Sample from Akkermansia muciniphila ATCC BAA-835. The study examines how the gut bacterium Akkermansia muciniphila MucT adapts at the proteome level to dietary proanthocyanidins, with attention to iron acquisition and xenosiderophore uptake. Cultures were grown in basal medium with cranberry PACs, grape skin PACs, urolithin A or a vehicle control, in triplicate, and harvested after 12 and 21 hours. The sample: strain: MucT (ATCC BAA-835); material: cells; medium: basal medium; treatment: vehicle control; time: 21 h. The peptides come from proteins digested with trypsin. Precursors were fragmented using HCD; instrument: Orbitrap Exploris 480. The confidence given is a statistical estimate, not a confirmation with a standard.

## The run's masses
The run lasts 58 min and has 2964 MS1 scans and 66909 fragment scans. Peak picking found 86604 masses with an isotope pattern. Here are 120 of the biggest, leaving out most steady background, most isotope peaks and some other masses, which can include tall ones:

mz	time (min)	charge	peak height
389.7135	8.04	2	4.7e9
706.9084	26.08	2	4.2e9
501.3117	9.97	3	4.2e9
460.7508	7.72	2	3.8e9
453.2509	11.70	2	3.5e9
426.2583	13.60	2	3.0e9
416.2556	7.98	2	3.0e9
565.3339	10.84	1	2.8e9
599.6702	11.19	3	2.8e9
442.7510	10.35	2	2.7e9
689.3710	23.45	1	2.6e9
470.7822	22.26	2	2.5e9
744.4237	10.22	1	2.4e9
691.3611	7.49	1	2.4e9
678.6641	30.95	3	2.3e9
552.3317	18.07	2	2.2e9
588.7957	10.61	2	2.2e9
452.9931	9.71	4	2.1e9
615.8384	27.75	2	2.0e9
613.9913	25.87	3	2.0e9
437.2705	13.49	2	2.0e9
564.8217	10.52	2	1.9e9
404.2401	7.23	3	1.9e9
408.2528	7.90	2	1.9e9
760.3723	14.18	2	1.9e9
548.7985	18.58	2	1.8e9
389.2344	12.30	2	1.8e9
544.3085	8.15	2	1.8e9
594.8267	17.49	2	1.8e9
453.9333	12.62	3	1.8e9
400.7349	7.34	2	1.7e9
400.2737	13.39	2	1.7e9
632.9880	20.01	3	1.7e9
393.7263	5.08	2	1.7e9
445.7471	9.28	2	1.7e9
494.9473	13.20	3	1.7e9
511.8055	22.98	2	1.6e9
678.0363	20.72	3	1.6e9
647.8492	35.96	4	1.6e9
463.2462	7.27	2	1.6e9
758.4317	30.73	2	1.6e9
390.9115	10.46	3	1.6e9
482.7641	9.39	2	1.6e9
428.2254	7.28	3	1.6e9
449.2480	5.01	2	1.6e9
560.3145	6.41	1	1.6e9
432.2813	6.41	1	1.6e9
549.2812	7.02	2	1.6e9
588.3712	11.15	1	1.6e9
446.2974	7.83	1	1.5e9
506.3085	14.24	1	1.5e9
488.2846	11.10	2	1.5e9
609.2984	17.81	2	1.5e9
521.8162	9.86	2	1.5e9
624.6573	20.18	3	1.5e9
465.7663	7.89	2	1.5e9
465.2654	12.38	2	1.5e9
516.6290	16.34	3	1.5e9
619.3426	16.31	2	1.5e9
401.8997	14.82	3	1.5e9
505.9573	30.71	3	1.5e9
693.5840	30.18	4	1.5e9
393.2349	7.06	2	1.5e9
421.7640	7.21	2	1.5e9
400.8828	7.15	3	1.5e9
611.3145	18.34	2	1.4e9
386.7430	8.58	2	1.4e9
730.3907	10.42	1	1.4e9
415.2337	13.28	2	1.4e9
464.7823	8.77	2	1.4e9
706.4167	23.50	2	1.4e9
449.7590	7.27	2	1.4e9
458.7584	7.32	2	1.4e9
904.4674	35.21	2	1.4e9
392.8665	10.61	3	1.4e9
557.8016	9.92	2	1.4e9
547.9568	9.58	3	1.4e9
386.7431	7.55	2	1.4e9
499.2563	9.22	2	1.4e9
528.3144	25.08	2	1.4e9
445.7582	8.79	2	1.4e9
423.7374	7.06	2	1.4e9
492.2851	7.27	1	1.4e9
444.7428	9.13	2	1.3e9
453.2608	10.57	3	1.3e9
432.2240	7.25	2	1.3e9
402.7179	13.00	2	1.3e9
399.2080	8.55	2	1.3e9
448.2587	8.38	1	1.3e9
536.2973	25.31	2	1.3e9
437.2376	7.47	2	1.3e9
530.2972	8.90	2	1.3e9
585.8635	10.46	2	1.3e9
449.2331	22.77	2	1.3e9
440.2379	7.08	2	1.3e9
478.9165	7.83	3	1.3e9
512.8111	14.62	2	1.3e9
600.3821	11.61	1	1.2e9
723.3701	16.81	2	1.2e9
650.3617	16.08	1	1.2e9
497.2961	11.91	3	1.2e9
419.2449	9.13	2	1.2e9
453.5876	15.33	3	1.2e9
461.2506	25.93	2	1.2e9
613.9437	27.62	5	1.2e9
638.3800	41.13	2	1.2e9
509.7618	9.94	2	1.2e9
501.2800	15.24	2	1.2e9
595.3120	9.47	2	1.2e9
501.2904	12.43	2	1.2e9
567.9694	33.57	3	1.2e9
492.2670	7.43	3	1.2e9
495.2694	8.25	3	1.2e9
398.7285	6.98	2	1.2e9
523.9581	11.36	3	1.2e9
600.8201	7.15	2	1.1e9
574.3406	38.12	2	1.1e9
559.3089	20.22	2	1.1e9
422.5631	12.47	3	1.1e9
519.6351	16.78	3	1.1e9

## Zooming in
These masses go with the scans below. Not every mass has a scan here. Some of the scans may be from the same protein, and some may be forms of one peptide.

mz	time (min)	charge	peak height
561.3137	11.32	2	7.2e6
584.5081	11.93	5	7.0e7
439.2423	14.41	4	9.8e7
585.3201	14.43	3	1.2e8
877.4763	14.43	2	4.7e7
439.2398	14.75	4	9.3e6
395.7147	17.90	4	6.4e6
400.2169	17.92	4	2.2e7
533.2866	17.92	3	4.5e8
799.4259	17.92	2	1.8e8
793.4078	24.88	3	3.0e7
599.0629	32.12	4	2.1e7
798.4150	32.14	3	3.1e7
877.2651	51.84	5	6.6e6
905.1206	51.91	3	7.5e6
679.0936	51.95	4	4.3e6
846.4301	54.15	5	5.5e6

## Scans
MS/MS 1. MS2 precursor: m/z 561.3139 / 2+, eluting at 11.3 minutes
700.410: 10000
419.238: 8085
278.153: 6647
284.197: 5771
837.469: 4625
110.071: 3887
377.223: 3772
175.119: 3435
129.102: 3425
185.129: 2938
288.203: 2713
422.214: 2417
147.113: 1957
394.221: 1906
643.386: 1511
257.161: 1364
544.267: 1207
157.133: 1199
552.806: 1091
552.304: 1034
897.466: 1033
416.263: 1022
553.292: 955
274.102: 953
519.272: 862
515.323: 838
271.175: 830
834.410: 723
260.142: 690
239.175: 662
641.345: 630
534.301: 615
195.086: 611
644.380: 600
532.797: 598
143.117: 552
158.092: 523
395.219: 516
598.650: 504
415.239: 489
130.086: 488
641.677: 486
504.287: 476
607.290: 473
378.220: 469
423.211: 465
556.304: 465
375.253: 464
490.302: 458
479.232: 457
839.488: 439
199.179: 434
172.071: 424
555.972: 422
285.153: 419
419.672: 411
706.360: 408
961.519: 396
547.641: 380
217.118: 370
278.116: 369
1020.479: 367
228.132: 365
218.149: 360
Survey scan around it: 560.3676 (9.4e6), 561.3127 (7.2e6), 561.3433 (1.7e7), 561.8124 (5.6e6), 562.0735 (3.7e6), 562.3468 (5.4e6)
Leading candidate: GGGIHGQVGAIR (prob. 99%)
Explained peaks:
H immonium: 110.071
internal-AI-CO: 157.133
y_1-NH3: 158.092
b_3: 172.071
y_1: 175.119
internal-AI: 185.129
internal-HG: 195.086
internal-QV: 228.132
a_4: 257.161
y_2-NH3: 271.175
b_4: 285.153
y_2: 288.203
a_5: 394.221
y_4: 416.263
y_8²⁺: 419.238
b_5: 422.214
b_6: 479.232
y_10²⁺: 504.287
y_5: 515.323
y_11²⁺: 532.797
precursor-H2O²⁺: 552.304
precursor-NH3²⁺: 552.806
b_7: 607.290
y_6: 643.386
y_7: 700.410
b_8: 706.360
b_10: 834.410
y_8: 837.469

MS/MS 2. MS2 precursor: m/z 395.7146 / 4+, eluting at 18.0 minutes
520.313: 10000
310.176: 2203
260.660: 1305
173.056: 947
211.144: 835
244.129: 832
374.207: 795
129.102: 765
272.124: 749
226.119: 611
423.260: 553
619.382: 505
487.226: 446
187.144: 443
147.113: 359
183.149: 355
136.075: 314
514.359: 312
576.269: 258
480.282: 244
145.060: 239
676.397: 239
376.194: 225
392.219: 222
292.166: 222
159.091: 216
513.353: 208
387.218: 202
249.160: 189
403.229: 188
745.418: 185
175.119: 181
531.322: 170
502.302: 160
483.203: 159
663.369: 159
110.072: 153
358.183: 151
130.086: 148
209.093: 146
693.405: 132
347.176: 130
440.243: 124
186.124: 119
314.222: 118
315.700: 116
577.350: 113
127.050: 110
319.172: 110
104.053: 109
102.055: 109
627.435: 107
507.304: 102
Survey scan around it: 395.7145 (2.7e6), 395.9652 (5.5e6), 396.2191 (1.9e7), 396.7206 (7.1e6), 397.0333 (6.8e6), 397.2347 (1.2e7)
Leading candidate: KTAIAHAWLTE[-18.0106]GSGR (prob. 25%); alternatively KTAIAHAWLT[-18.0106]EGSGR (prob. 10%); alternatively something unlisted (prob. 65%)
Explained peaks (top candidate):
H immonium: 110.072
W immonium: 159.091
y_1: 175.119
y_3: 319.172
y_4-H2O: 358.183
y_4: 376.194
b_8²⁺: 440.243
y_5: 487.226
b_7: 693.405

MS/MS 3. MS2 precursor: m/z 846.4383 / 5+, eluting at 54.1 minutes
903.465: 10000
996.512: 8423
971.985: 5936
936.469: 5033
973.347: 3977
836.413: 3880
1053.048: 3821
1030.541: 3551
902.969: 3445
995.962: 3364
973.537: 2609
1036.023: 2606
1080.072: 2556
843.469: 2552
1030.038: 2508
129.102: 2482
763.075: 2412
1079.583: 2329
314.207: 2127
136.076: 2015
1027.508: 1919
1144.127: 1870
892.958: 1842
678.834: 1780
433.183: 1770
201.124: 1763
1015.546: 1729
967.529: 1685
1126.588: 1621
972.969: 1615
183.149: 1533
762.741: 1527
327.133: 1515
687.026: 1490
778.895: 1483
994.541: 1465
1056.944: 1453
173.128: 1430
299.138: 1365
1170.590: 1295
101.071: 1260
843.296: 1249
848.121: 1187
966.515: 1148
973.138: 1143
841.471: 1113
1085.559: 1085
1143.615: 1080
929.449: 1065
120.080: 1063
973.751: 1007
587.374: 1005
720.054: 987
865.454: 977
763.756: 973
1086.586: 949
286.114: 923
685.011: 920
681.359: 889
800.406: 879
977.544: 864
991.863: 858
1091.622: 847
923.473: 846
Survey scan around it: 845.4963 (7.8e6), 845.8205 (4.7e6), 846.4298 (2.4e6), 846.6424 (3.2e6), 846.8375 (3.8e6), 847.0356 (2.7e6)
Leading candidate: YYLFGHGKPGAPVKEALTEVQASLDSLWAAVEKDAHSRS (prob. 90%)
Explained peaks:
Q immonium: 101.071
F immonium: 120.080
Y immonium: 136.076
a_2: 299.138
b_2: 327.133
y_12²⁺: 678.834
b_19³⁺: 687.026
b_20³⁺: 720.054
b_21³⁺: 762.741
b_21³⁺ isotope: 763.075
y_14²⁺: 778.895
y_7: 800.406
y_15²⁺: 836.413
y_16²⁺: 892.958
y_8: 929.449
y_17²⁺: 936.469
y_18²⁺: 971.985
y_19-NH3²⁺: 1027.508
b_19²⁺: 1030.038
b_19²⁺ isotope: 1030.541
y_19²⁺: 1036.023
b_20²⁺: 1079.583
y_20²⁺: 1085.559
b_21²⁺: 1143.615
b_21²⁺ isotope: 1144.127
y_11: 1170.590

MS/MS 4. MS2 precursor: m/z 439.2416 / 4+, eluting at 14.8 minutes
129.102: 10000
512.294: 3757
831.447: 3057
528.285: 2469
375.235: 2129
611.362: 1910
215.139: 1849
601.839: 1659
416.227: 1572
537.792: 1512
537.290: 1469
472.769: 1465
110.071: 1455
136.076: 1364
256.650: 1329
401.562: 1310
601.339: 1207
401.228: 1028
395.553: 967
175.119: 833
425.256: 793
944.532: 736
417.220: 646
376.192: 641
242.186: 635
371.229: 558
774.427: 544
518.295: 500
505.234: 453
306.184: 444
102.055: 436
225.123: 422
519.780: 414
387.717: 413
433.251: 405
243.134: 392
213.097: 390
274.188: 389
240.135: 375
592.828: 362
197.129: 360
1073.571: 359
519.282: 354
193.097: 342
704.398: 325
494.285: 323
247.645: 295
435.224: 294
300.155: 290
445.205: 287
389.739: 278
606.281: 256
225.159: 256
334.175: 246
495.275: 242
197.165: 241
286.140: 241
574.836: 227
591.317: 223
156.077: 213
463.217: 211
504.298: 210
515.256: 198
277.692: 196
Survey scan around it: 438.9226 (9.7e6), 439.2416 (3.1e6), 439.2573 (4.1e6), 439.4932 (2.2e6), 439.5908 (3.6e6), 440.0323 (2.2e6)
Leading candidate: RKTAIAHAWLTEGSGR (prob. 90%)
Explained peaks:
E immonium: 102.055
H immonium: 110.071
y_1: 175.119
y_4: 376.192
b_7²⁺: 389.739
b_8²⁺: 425.256
y_5: 505.234
b_9²⁺: 518.295
b_10²⁺: 574.836
y_6: 606.281
Apparently also in the isolation window: LKELGYVHTVR, 3+, precursor 438.92. Ions: b_2 242.186, y_2 274.188, b_3 371.229, y_3 375.235, y_4 512.294, y_5 611.362, b_6 704.398, y_6 774.427, y_7 831.447, y_8 944.532, y_9 1073.571

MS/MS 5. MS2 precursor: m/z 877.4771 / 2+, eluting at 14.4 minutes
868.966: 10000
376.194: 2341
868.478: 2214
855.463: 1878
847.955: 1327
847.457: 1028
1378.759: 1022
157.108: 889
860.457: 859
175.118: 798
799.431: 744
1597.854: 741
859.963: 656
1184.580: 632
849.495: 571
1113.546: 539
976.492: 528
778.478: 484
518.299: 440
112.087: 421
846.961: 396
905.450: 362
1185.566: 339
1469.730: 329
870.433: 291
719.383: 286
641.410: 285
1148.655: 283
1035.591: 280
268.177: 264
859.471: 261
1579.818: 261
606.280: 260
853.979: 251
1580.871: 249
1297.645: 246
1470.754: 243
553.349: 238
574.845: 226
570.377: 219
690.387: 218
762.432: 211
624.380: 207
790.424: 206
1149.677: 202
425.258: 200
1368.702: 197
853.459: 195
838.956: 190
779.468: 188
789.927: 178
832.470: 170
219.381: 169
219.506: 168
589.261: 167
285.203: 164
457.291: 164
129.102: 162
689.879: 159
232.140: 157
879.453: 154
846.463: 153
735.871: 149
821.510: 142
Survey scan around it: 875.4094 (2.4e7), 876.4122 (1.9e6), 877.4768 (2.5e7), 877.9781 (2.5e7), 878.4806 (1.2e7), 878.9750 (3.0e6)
The same neutral mass as scan 4, in a different charge state and at about the same time. Shared peaks include that scan's b_8²⁺, b_9²⁺, b_10²⁺, y_1, y_4 and y_6.
Leading candidate: RKTAIAHAWLTEGSGR (prob. 99%)
Explained peaks:
R-NH3 immonium: 112.087
y_1-H2O: 157.108
y_1: 175.118
y_2: 232.140
b_2-NH3: 268.177
b_2: 285.203
y_4: 376.194
b_8²⁺: 425.258
b_4: 457.291
b_9²⁺: 518.299
b_5-NH3: 553.349
b_5: 570.377
b_10²⁺: 574.845
y_6-NH3: 589.261
y_6: 606.280
b_6-NH3: 624.380
b_6: 641.410
b_12²⁺: 689.879
b_12²⁺ isotope: 690.387
b_7: 778.478
b_15²⁺: 790.424
y_15²⁺: 799.431
a_8: 821.510
b_8-NH3: 832.470
b_8: 849.495
precursor-H2O²⁺: 868.478
precursor-NH3²⁺: 868.966
y_8: 905.450
y_9: 976.492
b_9: 1035.591
y_10: 1113.546
b_10: 1148.655
y_11: 1184.580
y_12: 1297.645
y_13: 1368.702
b_12: 1378.759
y_14: 1469.730
b_15: 1579.818
y_15: 1597.854

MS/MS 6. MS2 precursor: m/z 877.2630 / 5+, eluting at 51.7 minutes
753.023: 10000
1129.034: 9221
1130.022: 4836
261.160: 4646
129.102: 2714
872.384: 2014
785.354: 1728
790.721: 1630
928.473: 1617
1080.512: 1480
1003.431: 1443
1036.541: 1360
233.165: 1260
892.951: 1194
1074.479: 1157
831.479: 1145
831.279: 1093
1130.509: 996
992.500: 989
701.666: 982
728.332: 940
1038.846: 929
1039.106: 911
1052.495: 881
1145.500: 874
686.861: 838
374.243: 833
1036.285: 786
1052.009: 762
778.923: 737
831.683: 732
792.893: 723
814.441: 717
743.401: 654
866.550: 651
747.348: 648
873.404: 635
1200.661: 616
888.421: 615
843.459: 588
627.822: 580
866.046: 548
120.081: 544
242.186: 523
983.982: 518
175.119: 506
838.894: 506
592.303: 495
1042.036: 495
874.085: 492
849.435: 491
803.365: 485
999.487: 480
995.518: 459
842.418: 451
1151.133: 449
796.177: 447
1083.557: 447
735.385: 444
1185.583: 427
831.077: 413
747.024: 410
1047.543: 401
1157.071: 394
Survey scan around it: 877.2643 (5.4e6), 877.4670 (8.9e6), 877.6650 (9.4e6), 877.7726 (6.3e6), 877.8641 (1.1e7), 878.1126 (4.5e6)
Leading candidate: IKYYLFGHGKPGAPVKEALTEVQASLDSLWAAVEKDAHSR (prob. 90%)
Explained peaks:
F immonium: 120.081
y_1: 175.119
b_2: 242.186
y_13²⁺: 735.385
y_14²⁺: 792.893
y_7: 842.418
y_15²⁺: 849.435
y_16²⁺: 892.951
y_17²⁺: 928.473
y_18-NH3²⁺: 983.982
y_18²⁺: 992.500
y_19²⁺: 1042.036
y_10: 1083.557
y_21²⁺: 1157.071

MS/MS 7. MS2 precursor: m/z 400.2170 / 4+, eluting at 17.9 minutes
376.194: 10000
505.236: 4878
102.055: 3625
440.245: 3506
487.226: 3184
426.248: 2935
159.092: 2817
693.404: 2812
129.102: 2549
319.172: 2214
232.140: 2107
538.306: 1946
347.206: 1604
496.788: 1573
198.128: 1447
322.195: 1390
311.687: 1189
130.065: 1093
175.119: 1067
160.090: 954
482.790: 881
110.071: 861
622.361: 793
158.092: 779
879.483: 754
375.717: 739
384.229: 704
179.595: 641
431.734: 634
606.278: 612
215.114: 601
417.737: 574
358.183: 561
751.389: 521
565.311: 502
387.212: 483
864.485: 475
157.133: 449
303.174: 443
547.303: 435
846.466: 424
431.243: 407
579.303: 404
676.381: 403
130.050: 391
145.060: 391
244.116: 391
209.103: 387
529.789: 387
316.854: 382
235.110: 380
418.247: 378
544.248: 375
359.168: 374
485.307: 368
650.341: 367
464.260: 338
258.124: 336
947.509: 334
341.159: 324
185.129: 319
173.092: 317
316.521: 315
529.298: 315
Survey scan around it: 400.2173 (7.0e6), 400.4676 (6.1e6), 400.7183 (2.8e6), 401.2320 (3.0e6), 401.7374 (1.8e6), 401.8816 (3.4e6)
Compared with scan 4, this peptide measures about 156.10 Da lighter. Shared peaks include scan 4's y_1, y_4, y_5 and y_6. Moved by the same mass, divided by the ion's charge: that scan's b_7²⁺ to 311.687 (b_6²⁺ here), b_8²⁺ to 347.206 (b_7²⁺ here), b_9²⁺ to 440.245 (b_8²⁺ here), b_10²⁺ to 496.788 (b_9²⁺ here).
Leading candidate: KTAIAHAWLTEGSGR (prob. 99%)
Explained peaks:
E immonium: 102.055
H immonium: 110.071
internal-GS: 145.060
internal-AI-CO: 157.133
y_1-NH3: 158.092
W immonium: 159.092
y_3²⁺: 160.090
internal-TA: 173.092
y_1: 175.119
y_4-H2O²⁺: 179.595
internal-AI: 185.129
internal-AH: 209.103
y_2-NH3: 215.114
y_2: 232.140
y_5-H2O²⁺: 244.116
internal-AW: 258.124
b_6-NH3²⁺: 303.174
b_6²⁺: 311.687
y_3: 319.172
b_7²⁺: 347.206
y_4-H2O: 358.183
y_4-NH3: 359.168
y_4: 376.194
b_8-H2O²⁺: 431.243
b_8-NH3²⁺: 431.734
b_8²⁺: 440.245
b_5: 485.307
y_5-H2O: 487.226
b_9²⁺: 496.788
y_5: 505.236
b_10-H2O²⁺: 538.306
y_6: 606.278
b_6: 622.361
b_7-NH3: 676.381
b_7: 693.404
b_8: 879.483

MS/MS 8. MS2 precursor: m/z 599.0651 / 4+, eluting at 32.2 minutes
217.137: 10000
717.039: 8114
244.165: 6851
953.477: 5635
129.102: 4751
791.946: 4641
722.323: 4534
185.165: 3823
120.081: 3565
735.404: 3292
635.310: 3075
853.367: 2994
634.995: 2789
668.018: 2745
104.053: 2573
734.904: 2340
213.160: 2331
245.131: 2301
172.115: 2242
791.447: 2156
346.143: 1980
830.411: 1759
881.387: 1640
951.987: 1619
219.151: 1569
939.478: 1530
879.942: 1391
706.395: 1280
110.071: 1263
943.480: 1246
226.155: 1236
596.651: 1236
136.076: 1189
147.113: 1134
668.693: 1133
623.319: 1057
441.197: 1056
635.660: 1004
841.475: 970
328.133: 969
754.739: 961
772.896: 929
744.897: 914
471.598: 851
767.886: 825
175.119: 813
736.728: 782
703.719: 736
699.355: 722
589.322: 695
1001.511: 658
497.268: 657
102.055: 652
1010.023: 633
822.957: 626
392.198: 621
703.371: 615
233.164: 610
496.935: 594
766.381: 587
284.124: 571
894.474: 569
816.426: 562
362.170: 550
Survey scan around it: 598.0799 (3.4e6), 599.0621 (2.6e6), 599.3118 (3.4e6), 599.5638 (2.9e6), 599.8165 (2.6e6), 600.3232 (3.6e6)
Leading candidate: MIFVDLADGRSFAVRPSGTEPK (prob. 90%)
Explained peaks:
E immonium: 102.055
M immonium: 104.053
F immonium: 120.081
y_1-H2O: 129.102
y_1: 147.113
a_2: 217.137
y_2-H2O: 226.155
y_2: 244.165
b_2: 245.131
internal-FVD: 362.170
b_3: 392.198
y_14³⁺: 496.935
y_14³⁺ isotope: 497.268
y_17³⁺: 596.651
y_18³⁺: 634.995
y_19³⁺: 668.018
y_20³⁺: 717.039
y_14²⁺: 744.897
y_21³⁺: 754.739
b_16-NH3²⁺: 879.942
y_17²⁺: 894.474
y_18-NH3²⁺: 943.480
y_18²⁺: 951.987
y_19²⁺: 1001.511

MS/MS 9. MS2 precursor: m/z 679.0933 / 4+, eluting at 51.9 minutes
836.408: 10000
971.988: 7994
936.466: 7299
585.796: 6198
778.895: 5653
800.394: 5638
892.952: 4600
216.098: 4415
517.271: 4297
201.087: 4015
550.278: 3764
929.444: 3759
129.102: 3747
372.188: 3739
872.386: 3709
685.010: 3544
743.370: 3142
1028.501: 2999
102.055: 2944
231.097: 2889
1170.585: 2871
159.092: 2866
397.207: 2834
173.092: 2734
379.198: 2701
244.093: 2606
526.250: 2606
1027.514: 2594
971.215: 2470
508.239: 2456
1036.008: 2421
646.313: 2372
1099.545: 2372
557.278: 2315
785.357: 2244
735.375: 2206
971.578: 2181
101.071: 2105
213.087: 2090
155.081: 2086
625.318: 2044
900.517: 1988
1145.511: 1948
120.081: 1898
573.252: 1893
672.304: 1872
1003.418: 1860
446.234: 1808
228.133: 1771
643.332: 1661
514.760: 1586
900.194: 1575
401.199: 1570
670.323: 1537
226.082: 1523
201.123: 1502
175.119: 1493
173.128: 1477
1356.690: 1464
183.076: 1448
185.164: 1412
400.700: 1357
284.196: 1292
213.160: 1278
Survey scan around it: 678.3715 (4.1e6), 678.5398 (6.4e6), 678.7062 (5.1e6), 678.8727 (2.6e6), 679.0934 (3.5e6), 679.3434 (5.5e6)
Compared with scan 3, this peptide measures about 1514.81 Da lighter. The peaks in common include scan 3's y_7, y_11, y_14²⁺, y_15²⁺, y_16²⁺, y_17²⁺, y_18²⁺ and y_19²⁺.
Leading candidate: EALTEVQASLDSLWAAVEKDAHSRS (prob. 99%)
Explained peaks:
Q immonium: 101.071
a_1: 102.055
W immonium: 159.092
a_2: 173.092
internal-SL-CO: 173.128
b_2-H2O: 183.076
b_2: 201.087
internal-SL: 201.123
internal-TE-H2O: 213.087
internal-VQ: 228.133
internal-TE: 231.097
b_4-H2O: 397.207
y_7²⁺: 400.700
y_9²⁺: 514.760
b_5-H2O: 526.250
y_10²⁺: 550.278
y_5: 557.278
y_11²⁺: 585.796
b_6-H2O: 625.318
b_6: 643.332
y_12-NH3²⁺: 670.323
y_6: 672.304
y_13²⁺: 735.375
y_14²⁺: 778.895
y_7: 800.394
y_15²⁺: 836.408
y_16²⁺: 892.952
b_9: 929.444
y_17²⁺: 936.466
y_18²⁺: 971.988
y_19-NH3²⁺: 1027.514
y_9: 1028.501
y_19²⁺: 1036.008
y_10: 1099.545
y_11: 1170.585
y_12: 1356.690

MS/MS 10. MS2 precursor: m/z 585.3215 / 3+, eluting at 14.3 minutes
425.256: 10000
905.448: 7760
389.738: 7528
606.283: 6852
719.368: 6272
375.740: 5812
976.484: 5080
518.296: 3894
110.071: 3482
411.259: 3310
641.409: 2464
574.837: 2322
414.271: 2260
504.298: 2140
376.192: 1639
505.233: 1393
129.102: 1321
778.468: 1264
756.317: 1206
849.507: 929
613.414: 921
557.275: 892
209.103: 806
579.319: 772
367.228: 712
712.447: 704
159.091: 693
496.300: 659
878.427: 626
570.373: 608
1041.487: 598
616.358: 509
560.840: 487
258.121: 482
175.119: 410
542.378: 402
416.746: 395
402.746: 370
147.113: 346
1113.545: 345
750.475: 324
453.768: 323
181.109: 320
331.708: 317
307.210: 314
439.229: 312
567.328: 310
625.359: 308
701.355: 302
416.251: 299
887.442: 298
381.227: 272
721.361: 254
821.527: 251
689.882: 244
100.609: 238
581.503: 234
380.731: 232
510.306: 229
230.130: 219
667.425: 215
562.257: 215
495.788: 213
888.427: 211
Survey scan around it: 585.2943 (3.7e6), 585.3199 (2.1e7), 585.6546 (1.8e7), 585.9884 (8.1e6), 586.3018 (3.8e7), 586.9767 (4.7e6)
Same neutral mass as scan 5, in a different charge state and at about the same time. The peaks in common include scan 5's b_10²⁺, b_12²⁺, y_1, y_4, y_6, y_8, y_9 and y_10.
Leading candidate: RKTAIAHAWLTEGSGR (prob. 99%)
Explained peaks:
H immonium: 110.071
W immonium: 159.091
y_1: 175.119
internal-AH-CO: 181.109
internal-AH: 209.103
internal-AW-CO: 230.130
internal-AW: 258.121
y_4: 376.192
b_7-H2O²⁺: 380.731
b_7-NH3²⁺: 381.227
b_7²⁺: 389.738
b_8-H2O²⁺: 416.251
b_8-NH3²⁺: 416.746
b_8²⁺: 425.256
y_5: 505.233
b_9²⁺: 518.296
a_5: 542.378
y_10²⁺: 557.275
b_5: 570.373
b_10²⁺: 574.837
precursor-H2O³⁺: 579.319
y_6: 606.283
a_6: 613.414
b_11-H2O²⁺: 616.358
b_11²⁺: 625.359
b_6: 641.409
b_12²⁺: 689.882
y_7-H2O: 701.355
y_7: 719.368
a_7: 750.475
b_7: 778.468
b_8: 849.507
y_8-H2O: 887.442
y_8-NH3: 888.427
y_8: 905.448
y_9: 976.484
y_10: 1113.545
Apparently also in the isolation window: KYGYEDPGLK, 2+, precursor 585.30. Ions: y_1 147.113, y_4 414.271, b_6 756.317, y_8 878.427, y_9 1041.487

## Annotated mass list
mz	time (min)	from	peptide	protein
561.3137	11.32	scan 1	GGGIHGQVGAIR	rpsI
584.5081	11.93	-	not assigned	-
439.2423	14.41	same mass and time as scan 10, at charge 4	RKTAIAHAWLTEGSGR	rpsI
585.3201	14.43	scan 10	RKTAIAHAWLTEGSGR	rpsI
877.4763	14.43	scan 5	RKTAIAHAWLTEGSGR	rpsI
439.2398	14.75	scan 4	RKTAIAHAWLTEGSGR	rpsI
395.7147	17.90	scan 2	KTAIAHAWLTE[-18.0106]GSGR (only a guess)	rpsI, if the peptide is right
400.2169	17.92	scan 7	KTAIAHAWLTEGSGR	rpsI
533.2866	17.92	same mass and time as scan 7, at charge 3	KTAIAHAWLTEGSGR	rpsI
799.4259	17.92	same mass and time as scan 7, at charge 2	KTAIAHAWLTEGSGR	rpsI
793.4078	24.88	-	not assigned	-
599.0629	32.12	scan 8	MIFVDLADGRSFAVRPSGTEPK	Phosphoglucomutase/phosphomannomutase alpha/beta/alpha domain I (B2ULV5)
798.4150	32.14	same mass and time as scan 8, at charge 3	MIFVDLADGRSFAVRPSGTEPK	Phosphoglucomutase/phosphomannomutase alpha/beta/alpha domain I (B2ULV5)
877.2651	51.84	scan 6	IKYYLFGHGKPGAPVKEALTEVQASLDSLWAAVEKDAHSR	Phosphoglucomutase/phosphomannomutase alpha/beta/alpha domain I (B2ULV5)
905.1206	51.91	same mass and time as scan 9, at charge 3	EALTEVQASLDSLWAAVEKDAHSRS	Phosphoglucomutase/phosphomannomutase alpha/beta/alpha domain I (B2ULV5)
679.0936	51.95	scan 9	EALTEVQASLDSLWAAVEKDAHSRS	Phosphoglucomutase/phosphomannomutase alpha/beta/alpha domain I (B2ULV5)
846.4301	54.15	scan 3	YYLFGHGKPGAPVKEALTEVQASLDSLWAAVEKDAHSRS	Phosphoglucomutase/phosphomannomutase alpha/beta/alpha domain I (B2ULV5)

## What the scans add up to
- Scans 1, 4, 5, 7 and 10: 3 peptides of Small ribosomal subunit protein uS9 (rpsI, B2URH5). These scans cover residues 13-28 and 70-81 of its 131 residues. Scan 2 may belong here too.
- Scans 3, 6, 8 and 9: 4 peptides of Phosphoglucomutase/phosphomannomutase alpha/beta/alpha domain I (Amuc_0155, B2ULV5). These scans cover residues 589-651 of its 651 residues.